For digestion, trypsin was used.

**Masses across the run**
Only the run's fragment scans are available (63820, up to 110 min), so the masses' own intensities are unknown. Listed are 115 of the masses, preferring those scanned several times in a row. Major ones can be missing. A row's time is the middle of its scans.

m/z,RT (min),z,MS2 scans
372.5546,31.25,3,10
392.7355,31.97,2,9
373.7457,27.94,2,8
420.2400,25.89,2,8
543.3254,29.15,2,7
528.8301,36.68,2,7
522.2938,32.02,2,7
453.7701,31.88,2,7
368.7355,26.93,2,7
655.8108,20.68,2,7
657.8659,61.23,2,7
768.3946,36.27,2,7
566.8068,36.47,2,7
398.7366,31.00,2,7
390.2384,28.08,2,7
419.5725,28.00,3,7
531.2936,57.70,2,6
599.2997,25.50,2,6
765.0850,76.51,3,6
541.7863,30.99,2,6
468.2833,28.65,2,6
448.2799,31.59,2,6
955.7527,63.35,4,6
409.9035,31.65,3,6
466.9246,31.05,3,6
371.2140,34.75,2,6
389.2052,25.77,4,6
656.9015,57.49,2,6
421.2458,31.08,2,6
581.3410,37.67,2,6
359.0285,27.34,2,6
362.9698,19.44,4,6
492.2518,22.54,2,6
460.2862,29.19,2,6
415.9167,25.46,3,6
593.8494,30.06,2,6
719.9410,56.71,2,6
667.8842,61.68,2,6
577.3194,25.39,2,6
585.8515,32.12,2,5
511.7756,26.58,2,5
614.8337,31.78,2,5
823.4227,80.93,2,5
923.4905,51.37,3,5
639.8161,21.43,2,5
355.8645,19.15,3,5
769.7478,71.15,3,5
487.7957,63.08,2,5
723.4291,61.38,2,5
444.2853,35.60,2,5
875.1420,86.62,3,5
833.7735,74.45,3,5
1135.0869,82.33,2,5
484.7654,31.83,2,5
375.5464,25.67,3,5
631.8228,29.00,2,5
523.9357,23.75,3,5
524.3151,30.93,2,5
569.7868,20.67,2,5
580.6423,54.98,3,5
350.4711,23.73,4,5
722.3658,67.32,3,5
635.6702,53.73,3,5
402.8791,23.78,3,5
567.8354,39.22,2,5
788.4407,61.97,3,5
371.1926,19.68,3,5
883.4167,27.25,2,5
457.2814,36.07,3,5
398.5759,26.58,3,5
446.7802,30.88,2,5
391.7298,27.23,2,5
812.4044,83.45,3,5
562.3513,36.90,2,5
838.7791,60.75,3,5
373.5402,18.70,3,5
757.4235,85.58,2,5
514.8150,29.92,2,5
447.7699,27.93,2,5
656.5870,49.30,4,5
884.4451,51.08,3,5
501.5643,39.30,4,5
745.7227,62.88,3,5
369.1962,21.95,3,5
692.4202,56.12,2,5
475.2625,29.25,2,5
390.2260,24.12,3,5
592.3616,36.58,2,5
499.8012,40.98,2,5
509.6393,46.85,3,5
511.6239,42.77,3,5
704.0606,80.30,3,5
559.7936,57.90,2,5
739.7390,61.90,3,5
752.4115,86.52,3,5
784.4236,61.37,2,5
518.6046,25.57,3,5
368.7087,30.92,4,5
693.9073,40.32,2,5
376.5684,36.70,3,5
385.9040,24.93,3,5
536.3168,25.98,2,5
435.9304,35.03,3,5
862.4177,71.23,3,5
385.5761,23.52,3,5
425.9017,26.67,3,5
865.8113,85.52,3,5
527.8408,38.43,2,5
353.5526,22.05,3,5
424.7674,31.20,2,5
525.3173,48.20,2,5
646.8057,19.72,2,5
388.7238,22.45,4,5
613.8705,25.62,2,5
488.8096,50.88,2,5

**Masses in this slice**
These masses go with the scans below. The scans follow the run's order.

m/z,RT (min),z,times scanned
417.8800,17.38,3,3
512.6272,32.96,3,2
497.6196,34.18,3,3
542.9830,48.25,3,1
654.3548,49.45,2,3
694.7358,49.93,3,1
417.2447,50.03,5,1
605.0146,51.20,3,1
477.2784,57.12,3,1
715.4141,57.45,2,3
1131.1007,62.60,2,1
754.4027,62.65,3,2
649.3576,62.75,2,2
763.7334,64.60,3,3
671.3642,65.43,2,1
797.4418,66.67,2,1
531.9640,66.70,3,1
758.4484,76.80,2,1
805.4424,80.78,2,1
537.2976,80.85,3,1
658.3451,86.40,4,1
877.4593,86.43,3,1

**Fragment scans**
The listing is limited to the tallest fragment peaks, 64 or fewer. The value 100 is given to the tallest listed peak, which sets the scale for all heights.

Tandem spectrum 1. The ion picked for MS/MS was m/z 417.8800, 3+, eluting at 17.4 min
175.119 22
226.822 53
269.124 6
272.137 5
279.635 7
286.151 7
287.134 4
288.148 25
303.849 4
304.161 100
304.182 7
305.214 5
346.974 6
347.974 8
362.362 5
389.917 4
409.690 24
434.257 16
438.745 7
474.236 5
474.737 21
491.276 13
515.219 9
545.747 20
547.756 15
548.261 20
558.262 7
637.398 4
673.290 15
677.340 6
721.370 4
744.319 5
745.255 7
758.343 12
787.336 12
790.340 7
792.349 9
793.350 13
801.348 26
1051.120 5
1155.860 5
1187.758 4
Suggested sequence: (+304.21)-EGADRDER
Assignment confidence: 0.85
Not ruled out: none
Peaks accounted for:
175.119 22 y(1)
226.822 53 unassigned
269.124 6 unassigned
272.137 5 int(DR)
279.635 7 y(4)-17^2+
286.151 7 y(2)-18
287.134 4 y(2)-17
288.148 25 y(4)^2+
303.849 4 unassigned
304.161 100 y(2)
304.182 7 unassigned
305.214 5 tag ion
346.974 6 unassigned
347.974 8 unassigned
362.362 5 unassigned
389.917 4 unassigned
409.690 24 y(7)^2+
434.257 16 b(1)
438.745 7 unassigned
474.236 5 unassigned
474.737 21 b(6)^2+
491.276 13 b(2)
515.219 9 unassigned
545.747 20 unassigned
547.756 15 unassigned
548.261 20 unassigned
558.262 7 y(4)-17
637.398 4 unassigned
673.290 15 y(5)-17
677.340 6 b(4)
721.370 4 unassigned
744.319 5 y(6)-17
745.255 7 unassigned
758.343 12 unassigned
787.336 12 unassigned
790.340 7 unassigned
792.349 9 unassigned
793.350 13 unassigned
801.348 26 y(7)-17
1051.120 5 unassigned
1155.860 5 unassigned
1187.758 4 unassigned

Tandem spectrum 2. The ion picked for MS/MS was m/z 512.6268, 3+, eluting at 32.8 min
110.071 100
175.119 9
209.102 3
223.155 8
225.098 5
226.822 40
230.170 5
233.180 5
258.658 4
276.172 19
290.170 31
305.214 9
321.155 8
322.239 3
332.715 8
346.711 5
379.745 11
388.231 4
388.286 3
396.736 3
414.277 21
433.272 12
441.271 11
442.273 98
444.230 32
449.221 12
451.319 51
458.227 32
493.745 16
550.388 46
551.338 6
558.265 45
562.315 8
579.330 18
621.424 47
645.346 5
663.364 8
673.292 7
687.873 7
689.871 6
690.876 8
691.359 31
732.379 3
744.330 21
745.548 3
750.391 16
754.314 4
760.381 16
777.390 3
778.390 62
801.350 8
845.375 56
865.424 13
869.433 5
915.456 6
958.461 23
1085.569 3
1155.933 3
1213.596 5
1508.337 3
Suggested sequence: (+304.21)-QT(+27.99)ESHAVK(+304.21)
Assignment confidence: 0.80
Not ruled out: (+304.21)-QTES(+27.99)HAVK(+304.21) (0.05)
The peaks do not settle the modification site.
Peaks accounted for (top candidate):
110.071 100 imm H
175.119 9 unassigned
209.102 3 int(HA)
223.155 8 unassigned
225.098 5 int(SH)
226.822 40 unassigned
230.170 5 unassigned
233.180 5 unassigned
258.658 4 unassigned
276.172 19 unassigned
290.170 31 unassigned
305.214 9 tag ion
321.155 8 unassigned
322.239 3 unassigned
332.715 8 unassigned
346.711 5 unassigned
379.745 11 y(4)^2+
388.231 4 unassigned
388.286 3 unassigned
396.736 3 unassigned
414.277 21 unassigned
433.272 12 b(1)
441.271 11 unassigned
442.273 98 unassigned
444.230 32 unassigned
449.221 12 b(5)-18^2+
451.319 51 y(1)
458.227 32 b(5)^2+
493.745 16 b(6)^2+
550.388 46 y(2)
551.338 6 unassigned
558.265 45 unassigned
562.315 8 b(2)
579.330 18 unassigned
621.424 47 y(3)
645.346 5 unassigned
663.364 8 a(3)
673.292 7 unassigned
687.873 7 unassigned
689.871 6 unassigned
690.876 8 unassigned
691.359 31 b(3)
732.379 3 unassigned
744.330 21 unassigned
745.548 3 unassigned
750.391 16 a(4)
754.314 4 unassigned
760.381 16 b(4)-18
777.390 3 unassigned
778.390 62 b(4)
801.350 8 unassigned
845.375 56 unassigned
865.424 13 unassigned
869.433 5 unassigned
915.456 6 b(5)
958.461 23 unassigned
1085.569 3 unassigned
1155.933 3 unassigned
1213.596 5 unassigned
1508.337 3 unassigned

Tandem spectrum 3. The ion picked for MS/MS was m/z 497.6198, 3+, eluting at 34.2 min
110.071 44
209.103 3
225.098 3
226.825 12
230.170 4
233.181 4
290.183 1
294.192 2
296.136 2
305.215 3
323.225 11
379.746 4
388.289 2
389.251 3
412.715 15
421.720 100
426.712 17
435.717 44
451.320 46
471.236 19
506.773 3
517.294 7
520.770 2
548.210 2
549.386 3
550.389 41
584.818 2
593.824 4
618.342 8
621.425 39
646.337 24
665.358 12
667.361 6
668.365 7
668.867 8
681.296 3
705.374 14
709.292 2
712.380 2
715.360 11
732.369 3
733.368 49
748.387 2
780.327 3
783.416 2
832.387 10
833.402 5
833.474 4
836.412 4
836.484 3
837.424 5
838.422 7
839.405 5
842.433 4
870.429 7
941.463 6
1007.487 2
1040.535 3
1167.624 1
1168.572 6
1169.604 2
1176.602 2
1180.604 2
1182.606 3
Suggested sequence: (+304.21)-Q(-17.03)TESHAVK(+304.21)
Assignment confidence: 0.75
Not ruled out: none
Peaks accounted for:
110.071 44 imm H
209.103 3 int(HA)
225.098 3 int(SH)
226.825 12 unassigned
230.170 4 unassigned
233.181 4 unassigned
290.183 1 unassigned
294.192 2 unassigned
296.136 2 int(SHA)
305.215 3 tag ion
323.225 11 unassigned
379.746 4 y(4)^2+
388.289 2 unassigned
389.251 3 unassigned
412.715 15 unassigned
421.720 100 unassigned
426.712 17 b(5)-18^2+
435.717 44 b(5)^2+
451.320 46 y(1)
471.236 19 b(6)^2+
506.773 3 unassigned
517.294 7 b(2)
520.770 2 b(7)^2+
548.210 2 unassigned
549.386 3 unassigned
550.389 41 y(2)
584.818 2 unassigned
593.824 4 unassigned
618.342 8 a(3)
621.425 39 y(3)
646.337 24 b(3)
665.358 12 unassigned
667.361 6 unassigned
668.365 7 unassigned
668.867 8 unassigned
681.296 3 unassigned
705.374 14 a(4)
709.292 2 unassigned
712.380 2 unassigned
715.360 11 b(4)-18
732.369 3 unassigned
733.368 49 b(4)
748.387 2 unassigned
780.327 3 unassigned
783.416 2 unassigned
832.387 10 unassigned
833.402 5 unassigned
833.474 4 unassigned
836.412 4 unassigned
836.484 3 unassigned
837.424 5 unassigned
838.422 7 unassigned
839.405 5 unassigned
842.433 4 a(5)
870.429 7 b(5)
941.463 6 b(6)
1007.487 2 unassigned
1040.535 3 b(7)
1167.624 1 unassigned
1168.572 6 unassigned
1169.604 2 unassigned
1176.602 2 unassigned
1180.604 2 unassigned
1182.606 3 unassigned

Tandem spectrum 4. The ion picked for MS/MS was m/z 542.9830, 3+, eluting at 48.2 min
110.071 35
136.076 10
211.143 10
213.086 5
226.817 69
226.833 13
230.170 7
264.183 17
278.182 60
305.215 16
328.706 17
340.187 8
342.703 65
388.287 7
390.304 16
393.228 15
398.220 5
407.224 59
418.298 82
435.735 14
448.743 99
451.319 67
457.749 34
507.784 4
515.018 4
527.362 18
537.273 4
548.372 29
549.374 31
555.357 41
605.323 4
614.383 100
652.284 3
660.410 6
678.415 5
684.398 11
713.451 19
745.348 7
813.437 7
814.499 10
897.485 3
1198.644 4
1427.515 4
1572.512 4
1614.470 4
Suggested sequence: (+304.21)-LHEETVYK(+304.21)
Assignment confidence: 0.99
Not ruled out: none
Peaks accounted for:
110.071 35 imm H
136.076 10 imm Y
211.143 10 unassigned
213.086 5 unassigned
226.817 69 unassigned
226.833 13 unassigned
230.170 7 unassigned
264.183 17 unassigned
278.182 60 b(2)^2+
305.215 16 tag ion
328.706 17 unassigned
340.187 8 unassigned
342.703 65 b(3)^2+
388.287 7 unassigned
390.304 16 a(1)
393.228 15 unassigned
398.220 5 b(4)-18^2+
407.224 59 b(4)^2+
418.298 82 b(1)
435.735 14 unassigned
448.743 99 b(5)-18^2+
451.319 67 y(1)
457.749 34 b(5)^2+
507.784 4 unassigned
515.018 4 unassigned
527.362 18 a(2)
537.273 4 unassigned
548.372 29 unassigned
549.374 31 unassigned
555.357 41 b(2)
605.323 4 y(7)^2+
614.383 100 y(2)
652.284 3 unassigned
660.410 6 unassigned
678.415 5 unassigned
684.398 11 b(3)
713.451 19 y(3)
745.348 7 unassigned
813.437 7 b(4)
814.499 10 y(4)
897.485 3 unassigned
1198.644 4 unassigned
1427.515 4 unassigned
1572.512 4 unassigned
1614.470 4 unassigned

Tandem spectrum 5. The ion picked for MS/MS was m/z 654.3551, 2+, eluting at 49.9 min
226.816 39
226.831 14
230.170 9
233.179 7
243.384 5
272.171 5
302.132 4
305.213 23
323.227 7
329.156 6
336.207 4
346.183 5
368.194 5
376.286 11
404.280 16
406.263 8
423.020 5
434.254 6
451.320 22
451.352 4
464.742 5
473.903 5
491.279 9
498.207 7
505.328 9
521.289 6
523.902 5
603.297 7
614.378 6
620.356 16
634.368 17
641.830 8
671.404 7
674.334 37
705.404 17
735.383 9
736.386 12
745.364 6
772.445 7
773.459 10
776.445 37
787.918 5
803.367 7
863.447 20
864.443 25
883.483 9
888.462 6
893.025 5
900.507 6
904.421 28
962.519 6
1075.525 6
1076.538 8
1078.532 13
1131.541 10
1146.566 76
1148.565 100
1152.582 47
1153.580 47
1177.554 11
Suggested sequence: (+304.21)-VTEAAWNGR
Assignment confidence: 0.99
Not ruled out: none
Peaks accounted for:
226.816 39 unassigned
226.831 14 unassigned
230.170 9 unassigned
233.179 7 unassigned
243.384 5 unassigned
272.171 5 unassigned
302.132 4 int(TEA)
305.213 23 tag ion
323.227 7 unassigned
329.156 6 y(3)-17
336.207 4 unassigned
346.183 5 y(3)
368.194 5 unassigned
376.286 11 a(1)
404.280 16 b(1)
406.263 8 unassigned
423.020 5 unassigned
434.254 6 unassigned
451.320 22 unassigned
451.352 4 unassigned
464.742 5 unassigned
473.903 5 unassigned
491.279 9 unassigned
498.207 7 unassigned
505.328 9 b(2)
521.289 6 unassigned
523.902 5 unassigned
603.297 7 y(5)
614.378 6 unassigned
620.356 16 unassigned
634.368 17 b(3)
641.830 8 unassigned
671.404 7 unassigned
674.334 37 y(6)
705.404 17 b(4)
735.383 9 unassigned
736.386 12 unassigned
745.364 6 unassigned
772.445 7 unassigned
773.459 10 unassigned
776.445 37 b(5)
787.918 5 unassigned
803.367 7 y(7)
863.447 20 unassigned
864.443 25 unassigned
883.483 9 unassigned
888.462 6 unassigned
893.025 5 unassigned
900.507 6 unassigned
904.421 28 y(8)
962.519 6 b(6)
1075.525 6 unassigned
1076.538 8 unassigned
1078.532 13 unassigned
1131.541 10 unassigned
1146.566 76 unassigned
1148.565 100 unassigned
1152.582 47 unassigned
1153.580 47 unassigned
1177.554 11 unassigned

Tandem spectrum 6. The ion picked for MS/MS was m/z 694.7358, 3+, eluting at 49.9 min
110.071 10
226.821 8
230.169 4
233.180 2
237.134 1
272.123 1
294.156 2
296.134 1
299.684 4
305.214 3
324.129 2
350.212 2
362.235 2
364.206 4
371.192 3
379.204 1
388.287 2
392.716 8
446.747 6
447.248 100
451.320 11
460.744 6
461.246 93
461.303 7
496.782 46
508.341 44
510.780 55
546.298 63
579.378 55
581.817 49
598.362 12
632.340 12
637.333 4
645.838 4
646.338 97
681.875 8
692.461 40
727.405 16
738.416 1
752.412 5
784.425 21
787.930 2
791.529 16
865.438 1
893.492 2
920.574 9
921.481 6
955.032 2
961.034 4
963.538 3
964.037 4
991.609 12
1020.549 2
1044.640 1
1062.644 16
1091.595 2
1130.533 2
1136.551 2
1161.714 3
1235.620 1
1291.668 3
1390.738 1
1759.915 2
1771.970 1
Suggested sequence: (+304.21)-GVHEGHVAAEVIAGK(+304.21)
Assignment confidence: 0.99
Not ruled out: none
Peaks accounted for:
110.071 10 imm H
226.821 8 unassigned
230.169 4 unassigned
233.180 2 unassigned
237.134 1 int(VH)
272.123 1 int(AAE)
294.156 2 int(GHV)
296.134 1 unassigned
299.684 4 b(3)^2+
305.214 3 tag ion
324.129 2 int(HEG)
350.212 2 unassigned
362.235 2 b(1)
364.206 4 b(4)^2+
371.192 3 int(VAAE)
379.204 1 unassigned
388.287 2 unassigned
392.716 8 b(5)^2+
446.747 6 unassigned
447.248 100 unassigned
451.320 11 y(1)
460.744 6 unassigned
461.246 93 b(6)^2+
461.303 7 b(2)
496.782 46 unassigned
508.341 44 y(2)
510.780 55 b(7)^2+
546.298 63 b(8)^2+
579.378 55 y(3)
581.817 49 b(9)^2+
598.362 12 b(3)
632.340 12 unassigned
637.333 4 b(10)-18^2+
645.838 4 unassigned
646.338 97 b(10)^2+
681.875 8 unassigned
692.461 40 y(4)
727.405 16 b(4)
738.416 1 unassigned
752.412 5 b(12)^2+
784.425 21 b(5)
787.930 2 b(13)^2+
791.529 16 y(5)
865.438 1 unassigned
893.492 2 a(6)
920.574 9 y(6)
921.481 6 b(6)
955.032 2 unassigned
961.034 4 unassigned
963.538 3 unassigned
964.037 4 unassigned
991.609 12 y(7)
1020.549 2 b(7)
1044.640 1 y(8)-18
1062.644 16 y(8)
1091.595 2 b(8)
1130.533 2 unassigned
1136.551 2 unassigned
1161.714 3 y(9)
1235.620 1 unassigned
1291.668 3 b(10)
1390.738 1 b(11)
1759.915 2 unassigned
1771.970 1 unassigned

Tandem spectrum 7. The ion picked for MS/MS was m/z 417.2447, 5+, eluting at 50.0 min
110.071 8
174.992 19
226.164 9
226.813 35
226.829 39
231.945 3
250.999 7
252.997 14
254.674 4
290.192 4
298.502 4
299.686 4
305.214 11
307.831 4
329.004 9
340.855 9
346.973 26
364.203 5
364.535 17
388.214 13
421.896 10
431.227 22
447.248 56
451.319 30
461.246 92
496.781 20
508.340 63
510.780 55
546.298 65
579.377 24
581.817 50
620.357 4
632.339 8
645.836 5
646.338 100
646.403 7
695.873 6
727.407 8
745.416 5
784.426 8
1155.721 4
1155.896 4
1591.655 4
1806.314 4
The same neutral mass as scan 6, in a different charge state and at about the same time. Shared peaks include that scan's b(6)^2+, b(7)^2+, b(8)^2+, b(9)^2+, b(10)^2+, y(1), y(2) and y(3).
Suggested sequence: (+304.21)-GVHEGHVAAEVIAGK(+304.21)
Assignment confidence: 0.99
Not ruled out: none
Peaks accounted for:
110.071 8 imm H
174.992 19 unassigned
226.164 9 y(1)^2+
226.813 35 unassigned
226.829 39 unassigned
231.945 3 unassigned
250.999 7 unassigned
252.997 14 unassigned
254.674 4 y(2)^2+
290.192 4 y(3)^2+
298.502 4 unassigned
299.686 4 b(3)^2+
305.214 11 tag ion
307.831 4 b(6)^3+
329.004 9 unassigned
340.855 9 b(7)^3+
346.973 26 unassigned
364.203 5 b(4)^2+
364.535 17 b(8)^3+
388.214 13 b(9)^3+
421.896 10 unassigned
431.227 22 b(10)^3+
447.248 56 unassigned
451.319 30 y(1)
461.246 92 b(6)^2+
496.781 20 unassigned
508.340 63 y(2)
510.780 55 b(7)^2+
546.298 65 b(8)^2+
579.377 24 y(3)
581.817 50 b(9)^2+
620.357 4 unassigned
632.339 8 unassigned
645.836 5 unassigned
646.338 100 b(10)^2+
646.403 7 unassigned
695.873 6 b(11)^2+
727.407 8 b(4)
745.416 5 unassigned
784.426 8 b(5)
1155.721 4 unassigned
1155.896 4 unassigned
1591.655 4 unassigned
1806.314 4 unassigned

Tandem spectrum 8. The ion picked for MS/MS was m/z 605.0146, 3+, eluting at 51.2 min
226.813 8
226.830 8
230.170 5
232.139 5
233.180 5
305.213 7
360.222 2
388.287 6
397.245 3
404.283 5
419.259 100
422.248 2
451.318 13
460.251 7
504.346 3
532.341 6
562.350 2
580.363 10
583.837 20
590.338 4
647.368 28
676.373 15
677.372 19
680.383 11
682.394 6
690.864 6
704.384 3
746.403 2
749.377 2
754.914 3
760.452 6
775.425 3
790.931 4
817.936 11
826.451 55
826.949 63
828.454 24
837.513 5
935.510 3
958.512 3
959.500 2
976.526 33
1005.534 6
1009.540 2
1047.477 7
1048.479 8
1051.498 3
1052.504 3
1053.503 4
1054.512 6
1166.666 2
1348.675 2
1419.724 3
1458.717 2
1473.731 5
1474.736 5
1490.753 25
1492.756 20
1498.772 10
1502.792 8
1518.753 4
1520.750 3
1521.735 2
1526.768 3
Suggested sequence: (+304.21)-NLDITDTREK(+304.21)
Assignment confidence: 0.99
Not ruled out: none
Peaks accounted for:
226.813 8 unassigned
226.830 8 unassigned
230.170 5 unassigned
232.139 5 unassigned
233.180 5 unassigned
305.213 7 tag ion
360.222 2 y(3)-17^2+
388.287 6 unassigned
397.245 3 unassigned
404.283 5 unassigned
419.259 100 b(1)
422.248 2 unassigned
451.318 13 y(1)
460.251 7 unassigned
504.346 3 a(2)
532.341 6 b(2)
562.350 2 y(2)-18
580.363 10 y(2)
583.837 20 y(7)^2+
590.338 4 unassigned
647.368 28 b(3)
676.373 15 unassigned
677.372 19 unassigned
680.383 11 unassigned
682.394 6 unassigned
690.864 6 unassigned
704.384 3 unassigned
746.403 2 unassigned
749.377 2 unassigned
754.914 3 unassigned
760.452 6 b(4)
775.425 3 unassigned
790.931 4 unassigned
817.936 11 unassigned
826.451 55 unassigned
826.949 63 unassigned
828.454 24 unassigned
837.513 5 y(4)
935.510 3 y(5)-17
958.512 3 b(6)-18
959.500 2 b(6)-17
976.526 33 b(6)
1005.534 6 unassigned
1009.540 2 unassigned
1047.477 7 unassigned
1048.479 8 unassigned
1051.498 3 unassigned
1052.504 3 unassigned
1053.503 4 unassigned
1054.512 6 unassigned
1166.666 2 y(7)
1348.675 2 unassigned
1419.724 3 unassigned
1458.717 2 unassigned
1473.731 5 unassigned
1474.736 5 unassigned
1490.753 25 unassigned
1492.756 20 unassigned
1498.772 10 unassigned
1502.792 8 unassigned
1518.753 4 unassigned
1520.750 3 unassigned
1521.735 2 unassigned
1526.768 3 unassigned

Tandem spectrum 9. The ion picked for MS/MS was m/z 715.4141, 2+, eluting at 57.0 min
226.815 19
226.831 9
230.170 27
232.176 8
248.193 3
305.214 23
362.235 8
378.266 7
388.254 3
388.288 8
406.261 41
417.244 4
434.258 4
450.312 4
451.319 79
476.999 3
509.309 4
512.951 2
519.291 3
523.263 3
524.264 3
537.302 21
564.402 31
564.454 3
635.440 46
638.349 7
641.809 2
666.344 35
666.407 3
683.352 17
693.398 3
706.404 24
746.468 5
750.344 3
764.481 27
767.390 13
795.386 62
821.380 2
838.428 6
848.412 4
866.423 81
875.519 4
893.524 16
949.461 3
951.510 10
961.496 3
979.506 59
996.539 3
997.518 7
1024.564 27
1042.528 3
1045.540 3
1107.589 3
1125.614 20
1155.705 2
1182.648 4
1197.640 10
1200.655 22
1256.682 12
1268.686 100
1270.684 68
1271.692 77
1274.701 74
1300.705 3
Suggested sequence: (+304.21)-TMEEALK(+304.21)
Assignment confidence: 0.99
Not ruled out: none
Peaks accounted for:
226.815 19 unassigned
226.831 9 unassigned
230.170 27 unassigned
232.176 8 unassigned
248.193 3 unassigned
305.214 23 tag ion
362.235 8 unassigned
378.266 7 a(1)
388.254 3 unassigned
388.288 8 unassigned
406.261 41 b(1)
417.244 4 unassigned
434.258 4 unassigned
450.312 4 unassigned
451.319 79 y(1)
476.999 3 unassigned
509.309 4 a(2)
512.951 2 unassigned
519.291 3 b(2)-18
523.263 3 unassigned
524.264 3 unassigned
537.302 21 b(2)
564.402 31 y(2)
564.454 3 unassigned
635.440 46 y(3)
638.349 7 a(3)
641.809 2 unassigned
666.344 35 b(3)
666.407 3 unassigned
683.352 17 unassigned
693.398 3 unassigned
706.404 24 precursor-18^2+
746.468 5 y(4)-18
750.344 3 unassigned
764.481 27 y(4)
767.390 13 a(4)
795.386 62 b(4)
821.380 2 unassigned
838.428 6 a(5)
848.412 4 b(5)-18
866.423 81 b(5)
875.519 4 y(5)-18
893.524 16 y(5)
949.461 3 unassigned
951.510 10 a(6)
961.496 3 b(6)-18
979.506 59 b(6)
996.539 3 unassigned
997.518 7 unassigned
1024.564 27 y(6)
1042.528 3 unassigned
1045.540 3 unassigned
1107.589 3 unassigned
1125.614 20 unassigned
1155.705 2 unassigned
1182.648 4 unassigned
1197.640 10 unassigned
1200.655 22 unassigned
1256.682 12 unassigned
1268.686 100 unassigned
1270.684 68 unassigned
1271.692 77 unassigned
1274.701 74 unassigned
1300.705 3 unassigned

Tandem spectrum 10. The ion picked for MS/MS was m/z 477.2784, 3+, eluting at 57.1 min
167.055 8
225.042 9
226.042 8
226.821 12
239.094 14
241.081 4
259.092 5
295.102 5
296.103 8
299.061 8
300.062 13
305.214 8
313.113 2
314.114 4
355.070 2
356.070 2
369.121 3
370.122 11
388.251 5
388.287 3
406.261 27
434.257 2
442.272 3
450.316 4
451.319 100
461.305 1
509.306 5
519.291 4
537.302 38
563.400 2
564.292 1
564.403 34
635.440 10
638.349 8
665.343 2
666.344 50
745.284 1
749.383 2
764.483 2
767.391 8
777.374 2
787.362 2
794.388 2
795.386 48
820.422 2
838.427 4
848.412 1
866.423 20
The same neutral mass as scan 9, in a different charge state and at about the same time. Recurring here: scan 9's b(2), b(3), b(4), b(5), y(1), y(2), y(3) and y(4).
Suggested sequence: (+304.21)-TMEEALK(+304.21)
Assignment confidence: 0.99
Not ruled out: none
Peaks accounted for:
167.055 8 unassigned
225.042 9 unassigned
226.042 8 unassigned
226.821 12 unassigned
239.094 14 unassigned
241.081 4 int(EE-18)
259.092 5 int(EE)
295.102 5 unassigned
296.103 8 unassigned
299.061 8 unassigned
300.062 13 unassigned
305.214 8 tag ion
313.113 2 unassigned
314.114 4 unassigned
355.070 2 unassigned
356.070 2 unassigned
369.121 3 unassigned
370.122 11 unassigned
388.251 5 unassigned
388.287 3 unassigned
406.261 27 b(1)
434.257 2 unassigned
442.272 3 unassigned
450.316 4 unassigned
451.319 100 y(1)
461.305 1 unassigned
509.306 5 a(2)
519.291 4 b(2)-18
537.302 38 b(2)
563.400 2 unassigned
564.292 1 unassigned
564.403 34 y(2)
635.440 10 y(3)
638.349 8 a(3)
665.343 2 unassigned
666.344 50 b(3)
745.284 1 unassigned
749.383 2 unassigned
764.483 2 y(4)
767.391 8 a(4)
777.374 2 b(4)-18
787.362 2 unassigned
794.388 2 unassigned
795.386 48 b(4)
820.422 2 unassigned
838.427 4 a(5)
848.412 1 b(5)-18
866.423 20 b(5)

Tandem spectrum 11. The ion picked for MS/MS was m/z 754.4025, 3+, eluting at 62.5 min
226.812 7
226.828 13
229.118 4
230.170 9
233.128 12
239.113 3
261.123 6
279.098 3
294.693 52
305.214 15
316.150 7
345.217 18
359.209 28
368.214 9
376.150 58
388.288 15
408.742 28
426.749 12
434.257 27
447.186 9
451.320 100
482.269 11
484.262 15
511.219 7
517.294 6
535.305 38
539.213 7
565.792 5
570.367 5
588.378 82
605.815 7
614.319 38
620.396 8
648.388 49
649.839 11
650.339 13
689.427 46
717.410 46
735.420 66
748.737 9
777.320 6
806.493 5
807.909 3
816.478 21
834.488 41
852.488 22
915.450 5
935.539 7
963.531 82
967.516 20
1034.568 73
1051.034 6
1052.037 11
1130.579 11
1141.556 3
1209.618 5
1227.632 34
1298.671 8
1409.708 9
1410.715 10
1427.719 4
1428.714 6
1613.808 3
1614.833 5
Suggested sequence: (+304.21)-ETISVEAPYDYTHK(+304.21)
Assignment confidence: 0.99
Not ruled out: none
Peaks accounted for:
226.812 7 unassigned
226.828 13 unassigned
229.118 4 int(VE)
230.170 9 unassigned
233.128 12 int(PY-28)
239.113 3 int(TH)
261.123 6 int(PY)
279.098 3 int(YD)
294.693 52 y(2)^2+
305.214 15 tag ion
316.150 7 int(SVE)
345.217 18 y(3)^2+
359.209 28 unassigned
368.214 9 unassigned
376.150 58 int(PYD)
388.288 15 unassigned
408.742 28 unassigned
426.749 12 y(4)^2+
434.257 27 b(1)
447.186 9 int(APYD)
451.320 100 y(1)
482.269 11 unassigned
484.262 15 y(5)^2+
511.219 7 unassigned
517.294 6 b(2)-18
535.305 38 b(2)
539.213 7 int(PYDY)
565.792 5 y(6)^2+
570.367 5 y(2)-18
588.378 82 y(2)
605.815 7 unassigned
614.319 38 y(7)^2+
620.396 8 a(3)
648.388 49 b(3)
649.839 11 y(8)^2+
650.339 13 y(8)^2+ M+1
689.427 46 y(3)
717.410 46 b(4)-18
735.420 66 b(4)
748.737 9 unassigned
777.320 6 int(PYDYTH)
806.493 5 a(5)
807.909 3 unassigned
816.478 21 b(5)-18
834.488 41 b(5)
852.488 22 y(4)
915.450 5 unassigned
935.539 7 a(6)
963.531 82 b(6)
967.516 20 y(5)
1034.568 73 b(7)
1051.034 6 unassigned
1052.037 11 unassigned
1130.579 11 y(6)
1141.556 3 unassigned
1209.618 5 y(7)-18
1227.632 34 y(7)
1298.671 8 y(8)
1409.708 9 b(10)
1410.715 10 b(10) M+1
1427.719 4 y(9)
1428.714 6 y(9) M+1
1613.808 3 y(11)
1614.833 5 unassigned

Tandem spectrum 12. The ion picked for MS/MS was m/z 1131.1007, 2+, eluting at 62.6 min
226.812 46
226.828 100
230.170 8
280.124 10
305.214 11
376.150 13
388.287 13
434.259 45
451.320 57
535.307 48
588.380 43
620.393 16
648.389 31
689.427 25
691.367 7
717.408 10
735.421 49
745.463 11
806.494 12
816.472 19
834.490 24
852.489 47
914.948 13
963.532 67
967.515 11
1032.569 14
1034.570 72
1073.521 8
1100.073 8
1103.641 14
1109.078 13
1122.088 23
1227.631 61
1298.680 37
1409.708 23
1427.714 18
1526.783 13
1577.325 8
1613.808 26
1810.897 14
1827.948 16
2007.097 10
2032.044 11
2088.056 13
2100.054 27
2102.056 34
The same neutral mass as scan 11, at another charge and at about the same time. Recurring here: scan 11's y(2), y(3), y(4), y(5), y(7), y(8), y(9) and y(11).
Suggested sequence: (+304.21)-ETISVEAPYDYTHK(+304.21)
Assignment confidence: 0.99
Not ruled out: none
Peaks accounted for:
226.812 46 unassigned
226.828 100 unassigned
230.170 8 unassigned
280.124 10 unassigned
305.214 11 tag ion
376.150 13 int(PYD)
388.287 13 unassigned
434.259 45 b(1)
451.320 57 y(1)
535.307 48 b(2)
588.380 43 y(2)
620.393 16 a(3)
648.389 31 b(3)
689.427 25 y(3)
691.367 7 unassigned
717.408 10 b(4)-18
735.421 49 b(4)
745.463 11 unassigned
806.494 12 a(5)
816.472 19 b(5)-18
834.490 24 b(5)
852.489 47 y(4)
914.948 13 unassigned
963.532 67 b(6)
967.515 11 y(5)
1032.569 14 unassigned
1034.570 72 b(7)
1073.521 8 unassigned
1100.073 8 unassigned
1103.641 14 unassigned
1109.078 13 unassigned
1122.088 23 precursor-18^2+
1227.631 61 y(7)
1298.680 37 y(8)
1409.708 23 b(10)
1427.714 18 y(9)
1526.783 13 y(10)
1577.325 8 unassigned
1613.808 26 y(11)
1810.897 14 b(13)
1827.948 16 y(13)
2007.097 10 unassigned
2032.044 11 unassigned
2088.056 13 unassigned
2100.054 27 unassigned
2102.056 34 unassigned

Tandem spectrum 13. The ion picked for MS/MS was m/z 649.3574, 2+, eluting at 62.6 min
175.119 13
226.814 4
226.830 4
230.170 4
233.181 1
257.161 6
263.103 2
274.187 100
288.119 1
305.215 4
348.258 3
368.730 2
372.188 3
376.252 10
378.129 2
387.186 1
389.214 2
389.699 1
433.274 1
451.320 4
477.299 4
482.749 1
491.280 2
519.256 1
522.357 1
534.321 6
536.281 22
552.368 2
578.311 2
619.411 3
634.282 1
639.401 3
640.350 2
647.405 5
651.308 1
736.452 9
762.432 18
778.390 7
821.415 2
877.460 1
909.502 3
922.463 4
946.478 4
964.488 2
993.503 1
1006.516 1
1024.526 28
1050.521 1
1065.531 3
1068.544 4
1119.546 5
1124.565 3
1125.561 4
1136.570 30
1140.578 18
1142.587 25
Suggested sequence: (+304.21)-ATGIDFDVR
Assignment confidence: 0.99
Not ruled out: none
Peaks accounted for:
175.119 13 y(1)
226.814 4 unassigned
226.830 4 unassigned
230.170 4 unassigned
233.181 1 unassigned
257.161 6 y(2)-17
263.103 2 int(DF)
274.187 100 y(2)
288.119 1 unassigned
305.215 4 tag ion
348.258 3 a(1)
368.730 2 unassigned
372.188 3 y(3)-17
376.252 10 b(1)
378.129 2 int(DFD)
387.186 1 int(TGID)
389.214 2 y(3)
389.699 1 unassigned
433.274 1 unassigned
451.320 4 unassigned
477.299 4 b(2)
482.749 1 unassigned
491.280 2 unassigned
519.256 1 y(4)-17
522.357 1 unassigned
534.321 6 b(3)
536.281 22 y(4)
552.368 2 unassigned
578.311 2 unassigned
619.411 3 a(4)
634.282 1 y(5)-17
639.401 3 unassigned
640.350 2 precursor-18^2+
647.405 5 b(4)
651.308 1 y(5)
736.452 9 unassigned
762.432 18 b(5)
778.390 7 unassigned
821.415 2 y(7)
877.460 1 unassigned
909.502 3 b(6)
922.463 4 y(8)
946.478 4 unassigned
964.488 2 unassigned
993.503 1 unassigned
1006.516 1 b(7)-18
1024.526 28 b(7)
1050.521 1 unassigned
1065.531 3 unassigned
1068.544 4 unassigned
1119.546 5 unassigned
1124.565 3 unassigned
1125.561 4 unassigned
1136.570 30 unassigned
1140.578 18 unassigned
1142.587 25 unassigned

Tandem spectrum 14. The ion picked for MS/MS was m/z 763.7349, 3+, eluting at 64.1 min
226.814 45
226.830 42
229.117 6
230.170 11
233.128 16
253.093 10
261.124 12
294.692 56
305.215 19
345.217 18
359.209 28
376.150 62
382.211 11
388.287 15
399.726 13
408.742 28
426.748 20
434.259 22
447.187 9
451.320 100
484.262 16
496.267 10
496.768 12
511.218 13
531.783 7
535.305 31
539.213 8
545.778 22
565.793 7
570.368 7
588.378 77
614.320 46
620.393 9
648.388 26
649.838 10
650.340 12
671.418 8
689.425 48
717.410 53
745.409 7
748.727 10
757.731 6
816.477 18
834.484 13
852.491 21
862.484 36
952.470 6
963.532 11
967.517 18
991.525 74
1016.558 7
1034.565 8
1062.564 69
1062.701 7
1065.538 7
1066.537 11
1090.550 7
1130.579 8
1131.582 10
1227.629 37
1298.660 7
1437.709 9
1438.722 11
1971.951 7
Against scan 12, this peptide measures about 28.00 Da heavier. The peaks in common include scan 12's b(3), y(1), y(2), y(3), y(4), y(5), y(7) and y(8). Shifted by that mass: scan 12's b(5) to 862.484, b(6) to 991.525, b(7) to 1062.564, b(10) to 1437.709.
Suggested sequence: (+304.21)-ETIS(+27.99)VEAPYDYTHK(+304.21)
Assignment confidence: 0.80
Not ruled out: none
Peaks accounted for:
226.814 45 unassigned
226.830 42 unassigned
229.117 6 int(IS(+27.99))
230.170 11 unassigned
233.128 16 int(PY-28)
253.093 10 unassigned
261.124 12 int(PY)
294.692 56 y(2)^2+
305.215 19 tag ion
345.217 18 y(3)^2+
359.209 28 unassigned
376.150 62 int(PYD)
382.211 11 unassigned
388.287 15 unassigned
399.726 13 unassigned
408.742 28 unassigned
426.748 20 y(4)^2+
434.259 22 b(1)
447.187 9 int(APYD)
451.320 100 y(1)
484.262 16 y(5)^2+
496.267 10 unassigned
496.768 12 unassigned
511.218 13 unassigned
531.783 7 unassigned
535.305 31 b(2)
539.213 8 int(PYDY)
545.778 22 unassigned
565.793 7 y(6)^2+
570.368 7 y(2)-18
588.378 77 y(2)
614.320 46 y(7)^2+
620.393 9 a(3)
648.388 26 b(3)
649.838 10 y(8)^2+
650.340 12 y(8)^2+ M+1
671.418 8 y(3)-18
689.425 48 y(3)
717.410 53 unassigned
745.409 7 b(4)-18
748.727 10 unassigned
757.731 6 precursor-18^3+
816.477 18 unassigned
834.484 13 y(4)-18
852.491 21 y(4)
862.484 36 b(5)
952.470 6 unassigned
963.532 11 a(6)
967.517 18 y(5)
991.525 74 b(6)
1016.558 7 unassigned
1034.565 8 a(7)
1062.564 69 b(7)
1062.701 7 unassigned
1065.538 7 unassigned
1066.537 11 unassigned
1090.550 7 unassigned
1130.579 8 y(6)
1131.582 10 y(6) M+1
1227.629 37 y(7)
1298.660 7 y(8)
1437.709 9 b(10)
1438.722 11 b(10) M+1
1971.951 7 unassigned

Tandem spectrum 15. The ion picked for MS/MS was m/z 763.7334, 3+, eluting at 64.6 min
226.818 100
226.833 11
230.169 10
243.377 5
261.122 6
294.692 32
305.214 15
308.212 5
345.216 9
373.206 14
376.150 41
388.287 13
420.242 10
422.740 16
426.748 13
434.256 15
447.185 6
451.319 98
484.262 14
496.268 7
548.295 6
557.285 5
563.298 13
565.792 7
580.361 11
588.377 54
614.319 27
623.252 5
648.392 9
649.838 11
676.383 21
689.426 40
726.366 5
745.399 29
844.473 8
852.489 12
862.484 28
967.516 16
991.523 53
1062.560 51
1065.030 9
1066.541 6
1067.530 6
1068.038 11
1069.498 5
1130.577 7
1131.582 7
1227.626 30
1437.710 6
Against scan 12, this peptide measures about 27.99 Da heavier. Shared peaks include that scan's b(1), y(1), y(2), y(3), y(4), y(5) and y(7). Moved by the same mass: that scan's b(2) to 563.298, b(3) to 676.383, b(5) to 862.484, b(6) to 991.523, b(7) to 1062.560.
Suggested sequence: (+304.21)-ET(+27.99)ISVEAPYDYTHK(+304.21)
Assignment confidence: 0.90
Not ruled out: none
Peaks accounted for:
226.818 100 unassigned
226.833 11 unassigned
230.169 10 unassigned
243.377 5 unassigned
261.122 6 int(PY)
294.692 32 y(2)^2+
305.214 15 tag ion
308.212 5 unassigned
345.216 9 y(3)^2+
373.206 14 unassigned
376.150 41 int(PYD)
388.287 13 unassigned
420.242 10 unassigned
422.740 16 unassigned
426.748 13 y(4)^2+
434.256 15 b(1)
447.185 6 int(APYD)
451.319 98 y(1)
484.262 14 y(5)^2+
496.268 7 unassigned
548.295 6 unassigned
557.285 5 y(6)-17^2+
563.298 13 b(2)
565.792 7 y(6)^2+
580.361 11 unassigned
588.377 54 y(2)
614.319 27 y(7)^2+
623.252 5 unassigned
648.392 9 a(3)
649.838 11 y(8)^2+
676.383 21 b(3)
689.426 40 y(3)
726.366 5 unassigned
745.399 29 b(4)-18
844.473 8 b(5)-18
852.489 12 y(4)
862.484 28 b(5)
967.516 16 y(5)
991.523 53 b(6)
1062.560 51 b(7)
1065.030 9 unassigned
1066.541 6 unassigned
1067.530 6 unassigned
1068.038 11 unassigned
1069.498 5 unassigned
1130.577 7 y(6)
1131.582 7 y(6) M+1
1227.626 30 y(7)
1437.710 6 b(10)

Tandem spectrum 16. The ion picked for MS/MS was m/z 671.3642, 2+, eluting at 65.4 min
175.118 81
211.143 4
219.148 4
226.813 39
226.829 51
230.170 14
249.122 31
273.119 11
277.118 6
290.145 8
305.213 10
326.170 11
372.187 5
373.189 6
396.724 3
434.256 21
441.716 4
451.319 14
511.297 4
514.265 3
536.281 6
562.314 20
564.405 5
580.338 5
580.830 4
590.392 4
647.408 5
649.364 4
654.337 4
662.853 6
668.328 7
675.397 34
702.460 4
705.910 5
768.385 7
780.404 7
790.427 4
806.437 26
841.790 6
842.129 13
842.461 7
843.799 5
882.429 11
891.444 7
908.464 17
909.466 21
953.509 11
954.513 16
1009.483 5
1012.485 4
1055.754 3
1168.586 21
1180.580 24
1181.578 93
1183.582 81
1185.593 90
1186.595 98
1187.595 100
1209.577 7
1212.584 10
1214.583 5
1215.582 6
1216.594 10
Suggested sequence: (+304.21)-EQLMFVDR
Assignment confidence: 0.99
Not ruled out: none
Peaks accounted for:
175.118 81 y(1)
211.143 4 unassigned
219.148 4 unassigned
226.813 39 unassigned
226.829 51 unassigned
230.170 14 unassigned
249.122 31 unassigned
273.119 11 y(2)-17
277.118 6 unassigned
290.145 8 y(2)
305.213 10 tag ion
326.170 11 unassigned
372.187 5 y(3)-17
373.189 6 int(QLM)
396.724 3 unassigned
434.256 21 b(1)
441.716 4 unassigned
451.319 14 unassigned
511.297 4 unassigned
514.265 3 unassigned
536.281 6 y(4)
562.314 20 b(2)
564.405 5 unassigned
580.338 5 unassigned
580.830 4 unassigned
590.392 4 unassigned
647.408 5 a(3)
649.364 4 unassigned
654.337 4 unassigned
662.853 6 precursor-17^2+
668.328 7 unassigned
675.397 34 b(3)
702.460 4 unassigned
705.910 5 unassigned
768.385 7 unassigned
780.404 7 y(6)
790.427 4 unassigned
806.437 26 b(4)
841.790 6 unassigned
842.129 13 unassigned
842.461 7 unassigned
843.799 5 unassigned
882.429 11 unassigned
891.444 7 y(7)-17
908.464 17 y(7)
909.466 21 unassigned
953.509 11 b(5)
954.513 16 unassigned
1009.483 5 unassigned
1012.485 4 unassigned
1055.754 3 unassigned
1168.586 21 unassigned
1180.580 24 unassigned
1181.578 93 unassigned
1183.582 81 unassigned
1185.593 90 unassigned
1186.595 98 unassigned
1187.595 100 unassigned
1209.577 7 unassigned
1212.584 10 unassigned
1214.583 5 unassigned
1215.582 6 unassigned
1216.594 10 unassigned

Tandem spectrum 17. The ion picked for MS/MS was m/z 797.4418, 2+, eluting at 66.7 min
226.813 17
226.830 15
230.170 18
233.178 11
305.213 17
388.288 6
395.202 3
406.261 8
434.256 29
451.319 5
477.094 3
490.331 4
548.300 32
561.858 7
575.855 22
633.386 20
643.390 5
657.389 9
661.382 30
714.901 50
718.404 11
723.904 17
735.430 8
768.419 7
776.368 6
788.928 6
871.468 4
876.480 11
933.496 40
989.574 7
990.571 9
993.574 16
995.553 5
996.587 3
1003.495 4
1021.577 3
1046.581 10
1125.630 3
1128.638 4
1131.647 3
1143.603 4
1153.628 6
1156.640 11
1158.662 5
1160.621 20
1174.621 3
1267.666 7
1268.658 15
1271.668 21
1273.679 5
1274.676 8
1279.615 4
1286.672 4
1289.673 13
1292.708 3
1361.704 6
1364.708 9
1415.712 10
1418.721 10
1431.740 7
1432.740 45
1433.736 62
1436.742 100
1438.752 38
Suggested sequence: (+304.21)-ENIGK(+304.21)YDF
Assignment confidence: 0.99
Not ruled out: none
Peaks accounted for:
226.813 17 unassigned
226.830 15 unassigned
230.170 18 unassigned
233.178 11 unassigned
305.213 17 tag ion
388.288 6 unassigned
395.202 3 unassigned
406.261 8 a(1)
434.256 29 b(1)
451.319 5 unassigned
477.094 3 unassigned
490.331 4 unassigned
548.300 32 b(2)
561.858 7 unassigned
575.855 22 b(5)^2+
633.386 20 a(3)
643.390 5 unassigned
657.389 9 b(6)^2+
661.382 30 b(3)
714.901 50 b(7)^2+
718.404 11 b(4)
723.904 17 unassigned
735.430 8 unassigned
768.419 7 int(GK(+304.21)YD)
776.368 6 unassigned
788.928 6 precursor-17^2+
871.468 4 unassigned
876.480 11 y(4)
933.496 40 y(5)
989.574 7 unassigned
990.571 9 unassigned
993.574 16 unassigned
995.553 5 unassigned
996.587 3 unassigned
1003.495 4 unassigned
1021.577 3 unassigned
1046.581 10 y(6)
1125.630 3 unassigned
1128.638 4 unassigned
1131.647 3 unassigned
1143.603 4 y(7)-17
1153.628 6 unassigned
1156.640 11 unassigned
1158.662 5 unassigned
1160.621 20 y(7)
1174.621 3 unassigned
1267.666 7 unassigned
1268.658 15 unassigned
1271.668 21 unassigned
1273.679 5 unassigned
1274.676 8 unassigned
1279.615 4 unassigned
1286.672 4 unassigned
1289.673 13 unassigned
1292.708 3 unassigned
1361.704 6 unassigned
1364.708 9 unassigned
1415.712 10 unassigned
1418.721 10 unassigned
1431.740 7 unassigned
1432.740 45 unassigned
1433.736 62 unassigned
1436.742 100 unassigned
1438.752 38 unassigned

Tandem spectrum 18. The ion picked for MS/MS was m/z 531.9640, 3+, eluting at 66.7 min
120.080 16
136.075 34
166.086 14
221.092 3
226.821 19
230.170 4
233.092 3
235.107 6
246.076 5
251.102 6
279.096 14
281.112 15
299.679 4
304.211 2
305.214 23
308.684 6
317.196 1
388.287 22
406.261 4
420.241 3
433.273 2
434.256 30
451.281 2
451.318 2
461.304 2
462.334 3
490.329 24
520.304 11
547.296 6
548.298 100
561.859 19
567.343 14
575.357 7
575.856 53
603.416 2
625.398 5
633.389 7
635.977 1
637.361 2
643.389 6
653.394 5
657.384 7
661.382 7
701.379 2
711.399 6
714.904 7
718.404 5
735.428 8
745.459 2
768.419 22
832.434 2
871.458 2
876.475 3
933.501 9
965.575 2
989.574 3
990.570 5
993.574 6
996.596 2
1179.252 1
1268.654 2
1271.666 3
Same neutral mass as scan 17, at another charge and at about the same time. The peaks in common include scan 17's b(2), b(3), b(4), b(5)^2+, b(6)^2+, b(7)^2+, y(4) and y(5).
Suggested sequence: (+304.21)-ENIGK(+304.21)YDF
Assignment confidence: 0.99
Not ruled out: none
Peaks accounted for:
120.080 16 imm F
136.075 34 imm Y
166.086 14 y(1)
221.092 3 unassigned
226.821 19 unassigned
230.170 4 unassigned
233.092 3 unassigned
235.107 6 unassigned
246.076 5 unassigned
251.102 6 int(YD-28)
279.096 14 int(YD)
281.112 15 y(2)
299.679 4 unassigned
304.211 2 unassigned
305.214 23 tag ion
308.684 6 unassigned
317.196 1 unassigned
388.287 22 unassigned
406.261 4 a(1)
420.241 3 unassigned
433.273 2 unassigned
434.256 30 b(1)
451.281 2 unassigned
451.318 2 unassigned
461.304 2 unassigned
462.334 3 int(GK(+304.21)-28)
490.329 24 int(GK(+304.21))
520.304 11 a(2)
547.296 6 unassigned
548.298 100 b(2)
561.859 19 unassigned
567.343 14 b(5)-17^2+
575.357 7 unassigned
575.856 53 b(5)^2+
603.416 2 int(IGK(+304.21))
625.398 5 unassigned
633.389 7 a(3)
635.977 1 unassigned
637.361 2 unassigned
643.389 6 unassigned
653.394 5 int(GK(+304.21)Y)
657.384 7 b(6)^2+
661.382 7 b(3)
701.379 2 b(4)-17
711.399 6 int(K(+304.21)YD)
714.904 7 b(7)^2+
718.404 5 b(4)
735.428 8 unassigned
745.459 2 unassigned
768.419 22 int(GK(+304.21)YD)
832.434 2 unassigned
871.458 2 unassigned
876.475 3 y(4)
933.501 9 y(5)
965.575 2 unassigned
989.574 3 unassigned
990.570 5 unassigned
993.574 6 unassigned
996.596 2 unassigned
1179.252 1 unassigned
1268.654 2 unassigned
1271.666 3 unassigned

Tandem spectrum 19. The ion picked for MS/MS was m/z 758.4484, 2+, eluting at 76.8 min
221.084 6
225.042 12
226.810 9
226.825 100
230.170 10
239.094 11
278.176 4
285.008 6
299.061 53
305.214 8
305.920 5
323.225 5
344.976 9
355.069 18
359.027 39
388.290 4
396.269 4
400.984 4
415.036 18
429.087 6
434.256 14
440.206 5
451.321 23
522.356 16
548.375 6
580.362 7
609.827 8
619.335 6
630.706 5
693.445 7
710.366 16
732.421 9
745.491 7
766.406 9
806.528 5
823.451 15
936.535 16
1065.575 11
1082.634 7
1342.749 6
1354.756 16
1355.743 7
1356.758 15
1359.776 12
Suggested sequence: (+304.21)-EFELLEK(+304.21)
Assignment confidence: 0.98
Not ruled out: none
Peaks accounted for:
221.084 6 unassigned
225.042 12 unassigned
226.810 9 unassigned
226.825 100 unassigned
230.170 10 unassigned
239.094 11 unassigned
278.176 4 unassigned
285.008 6 unassigned
299.061 53 unassigned
305.214 8 tag ion
305.920 5 unassigned
323.225 5 unassigned
344.976 9 unassigned
355.069 18 unassigned
359.027 39 unassigned
388.290 4 unassigned
396.269 4 unassigned
400.984 4 unassigned
415.036 18 unassigned
429.087 6 unassigned
434.256 14 b(1)
440.206 5 unassigned
451.321 23 y(1)
522.356 16 unassigned
548.375 6 unassigned
580.362 7 y(2)
609.827 8 unassigned
619.335 6 unassigned
630.706 5 unassigned
693.445 7 y(3)
710.366 16 b(3)
732.421 9 unassigned
745.491 7 unassigned
766.406 9 unassigned
806.528 5 y(4)
823.451 15 b(4)
936.535 16 b(5)
1065.575 11 b(6)
1082.634 7 y(6)
1342.749 6 unassigned
1354.756 16 unassigned
1355.743 7 unassigned
1356.758 15 unassigned
1359.776 12 unassigned

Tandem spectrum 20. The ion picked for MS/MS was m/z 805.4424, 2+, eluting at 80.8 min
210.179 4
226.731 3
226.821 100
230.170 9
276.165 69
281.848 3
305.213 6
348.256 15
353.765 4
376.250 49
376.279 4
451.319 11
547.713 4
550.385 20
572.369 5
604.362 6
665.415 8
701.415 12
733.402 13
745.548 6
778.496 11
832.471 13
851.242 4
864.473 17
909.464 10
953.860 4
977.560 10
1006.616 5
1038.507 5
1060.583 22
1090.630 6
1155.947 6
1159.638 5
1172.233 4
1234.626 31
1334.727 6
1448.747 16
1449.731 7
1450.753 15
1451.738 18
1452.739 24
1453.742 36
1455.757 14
Suggested sequence: (+304.21)-APVEYLLEDTR
Assignment confidence: 0.99
Not ruled out: none
Peaks accounted for:
210.179 4 unassigned
226.731 3 unassigned
226.821 100 unassigned
230.170 9 unassigned
276.165 69 y(2)
281.848 3 unassigned
305.213 6 tag ion
348.256 15 a(1)
353.765 4 unassigned
376.250 49 b(1)
376.279 4 unassigned
451.319 11 unassigned
547.713 4 unassigned
550.385 20 unassigned
572.369 5 b(3)
604.362 6 unassigned
665.415 8 unassigned
701.415 12 b(4)
733.402 13 unassigned
745.548 6 unassigned
778.496 11 unassigned
832.471 13 unassigned
851.242 4 unassigned
864.473 17 b(5)
909.464 10 y(7)
953.860 4 unassigned
977.560 10 b(6)
1006.616 5 unassigned
1038.507 5 y(8)
1060.583 22 unassigned
1090.630 6 b(7)
1155.947 6 unassigned
1159.638 5 unassigned
1172.233 4 unassigned
1234.626 31 y(10)
1334.727 6 unassigned
1448.747 16 unassigned
1449.731 7 unassigned
1450.753 15 unassigned
1451.738 18 unassigned
1452.739 24 unassigned
1453.742 36 unassigned
1455.757 14 unassigned

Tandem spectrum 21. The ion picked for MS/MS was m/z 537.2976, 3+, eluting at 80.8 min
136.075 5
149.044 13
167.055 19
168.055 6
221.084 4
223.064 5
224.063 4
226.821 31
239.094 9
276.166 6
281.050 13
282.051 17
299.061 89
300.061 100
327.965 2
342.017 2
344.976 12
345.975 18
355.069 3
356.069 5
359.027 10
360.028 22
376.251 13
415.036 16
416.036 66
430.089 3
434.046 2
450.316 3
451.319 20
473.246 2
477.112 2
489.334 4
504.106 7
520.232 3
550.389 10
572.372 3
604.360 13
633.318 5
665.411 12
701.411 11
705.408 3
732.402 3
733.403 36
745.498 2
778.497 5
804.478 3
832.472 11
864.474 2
Same neutral mass as scan 20, in a different charge state and at about the same time. Recurring here: that scan's b(1), b(3), b(4), b(5) and y(2).
Suggested sequence: (+304.21)-APVEYLLEDTR
Assignment confidence: 0.90
Not ruled out: none
Peaks accounted for:
136.075 5 imm Y
149.044 13 unassigned
167.055 19 unassigned
168.055 6 unassigned
221.084 4 unassigned
223.064 5 unassigned
224.063 4 unassigned
226.821 31 unassigned
239.094 9 unassigned
276.166 6 y(2)
281.050 13 unassigned
282.051 17 unassigned
299.061 89 unassigned
300.061 100 unassigned
327.965 2 unassigned
342.017 2 unassigned
344.976 12 unassigned
345.975 18 unassigned
355.069 3 unassigned
356.069 5 unassigned
359.027 10 unassigned
360.028 22 unassigned
376.251 13 b(1)
415.036 16 unassigned
416.036 66 unassigned
430.089 3 unassigned
434.046 2 unassigned
450.316 3 unassigned
451.319 20 unassigned
473.246 2 unassigned
477.112 2 unassigned
489.334 4 unassigned
504.106 7 unassigned
520.232 3 y(4)
550.389 10 unassigned
572.372 3 b(3)
604.360 13 unassigned
633.318 5 y(5)
665.411 12 unassigned
701.411 11 b(4)
705.408 3 unassigned
732.402 3 unassigned
733.403 36 unassigned
745.498 2 unassigned
778.497 5 unassigned
804.478 3 unassigned
832.472 11 unassigned
864.474 2 b(5)

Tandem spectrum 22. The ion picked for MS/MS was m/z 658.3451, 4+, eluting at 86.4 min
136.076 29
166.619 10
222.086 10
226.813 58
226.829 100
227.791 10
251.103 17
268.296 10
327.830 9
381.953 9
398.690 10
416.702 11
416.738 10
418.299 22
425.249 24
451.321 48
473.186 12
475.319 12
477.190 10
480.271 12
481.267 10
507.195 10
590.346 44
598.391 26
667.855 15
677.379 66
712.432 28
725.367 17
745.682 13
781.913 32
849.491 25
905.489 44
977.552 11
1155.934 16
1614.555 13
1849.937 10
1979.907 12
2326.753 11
Suggested sequence: (+304.21)-IGDSIDYLDDEIQHNFK(+304.21)
Assignment confidence: 0.99
Not ruled out: none
Peaks accounted for:
136.076 29 imm Y
166.619 10 unassigned
222.086 10 unassigned
226.813 58 unassigned
226.829 100 unassigned
227.791 10 unassigned
251.103 17 unassigned
268.296 10 unassigned
327.830 9 unassigned
381.953 9 unassigned
398.690 10 unassigned
416.702 11 unassigned
416.738 10 y(4)-17^2+
418.299 22 b(1)
425.249 24 y(4)^2+
451.321 48 y(1)
473.186 12 int(LDDE)
475.319 12 b(2)
477.190 10 unassigned
480.271 12 unassigned
481.267 10 unassigned
507.195 10 unassigned
590.346 44 b(3)
598.391 26 y(2)
667.855 15 y(8)^2+
677.379 66 b(4)
712.432 28 y(3)
725.367 17 y(9)^2+
745.682 13 unassigned
781.913 32 y(10)^2+
849.491 25 y(4)
905.489 44 b(6)
977.552 11 y(5)
1155.934 16 unassigned
1614.555 13 unassigned
1849.937 10 unassigned
1979.907 12 unassigned
2326.753 11 unassigned

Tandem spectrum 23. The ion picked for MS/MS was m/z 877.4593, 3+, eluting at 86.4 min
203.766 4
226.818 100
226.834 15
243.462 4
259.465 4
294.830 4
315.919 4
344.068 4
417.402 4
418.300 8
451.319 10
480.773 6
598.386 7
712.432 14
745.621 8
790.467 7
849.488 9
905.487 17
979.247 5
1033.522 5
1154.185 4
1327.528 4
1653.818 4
Same neutral mass as scan 22, in a different charge state and at about the same time. The peaks in common include that scan's b(1), b(6), y(1), y(2), y(3) and y(4).
Suggested sequence: (+304.21)-IGDSIDYLDDEIQHNFK(+304.21)
Assignment confidence: 0.99
Not ruled out: none
Peaks accounted for:
203.766 4 unassigned
226.818 100 unassigned
226.834 15 unassigned
243.462 4 unassigned
259.465 4 unassigned
294.830 4 unassigned
315.919 4 unassigned
344.068 4 unassigned
417.402 4 unassigned
418.300 8 b(1)
451.319 10 y(1)
480.773 6 unassigned
598.386 7 y(2)
712.432 14 y(3)
745.621 8 unassigned
790.467 7 b(5)
849.488 9 y(4)
905.487 17 b(6)
979.247 5 unassigned
1033.522 5 unassigned
1154.185 4 unassigned
1327.528 4 unassigned
1653.818 4 b(12)

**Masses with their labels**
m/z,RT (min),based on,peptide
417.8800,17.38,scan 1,(+304.21)-EGADRDER
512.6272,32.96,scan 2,(+304.21)-QT(+27.99)ESHAVK(+304.21) (site uncertain)
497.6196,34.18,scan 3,(+304.21)-Q(-17.03)TESHAVK(+304.21) (uncertain)
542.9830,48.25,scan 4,(+304.21)-LHEETVYK(+304.21)
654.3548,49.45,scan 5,(+304.21)-VTEAAWNGR
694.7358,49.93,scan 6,(+304.21)-GVHEGHVAAEVIAGK(+304.21)
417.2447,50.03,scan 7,(+304.21)-GVHEGHVAAEVIAGK(+304.21)
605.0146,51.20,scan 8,(+304.21)-NLDITDTREK(+304.21)
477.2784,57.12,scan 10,(+304.21)-TMEEALK(+304.21)
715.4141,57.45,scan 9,(+304.21)-TMEEALK(+304.21)
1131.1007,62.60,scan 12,(+304.21)-ETISVEAPYDYTHK(+304.21)
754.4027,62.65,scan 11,(+304.21)-ETISVEAPYDYTHK(+304.21)
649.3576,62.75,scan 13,(+304.21)-ATGIDFDVR
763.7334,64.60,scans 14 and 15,(+304.21)-ET(+27.99)ISVEAPYDYTHK(+304.21)
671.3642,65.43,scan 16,(+304.21)-EQLMFVDR
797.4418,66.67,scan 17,(+304.21)-ENIGK(+304.21)YDF
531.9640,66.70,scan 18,(+304.21)-ENIGK(+304.21)YDF
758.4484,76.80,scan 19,(+304.21)-EFELLEK(+304.21)
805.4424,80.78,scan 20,(+304.21)-APVEYLLEDTR
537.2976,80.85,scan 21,(+304.21)-APVEYLLEDTR
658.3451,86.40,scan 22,(+304.21)-IGDSIDYLDDEIQHNFK(+304.21)
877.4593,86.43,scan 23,(+304.21)-IGDSIDYLDDEIQHNFK(+304.21)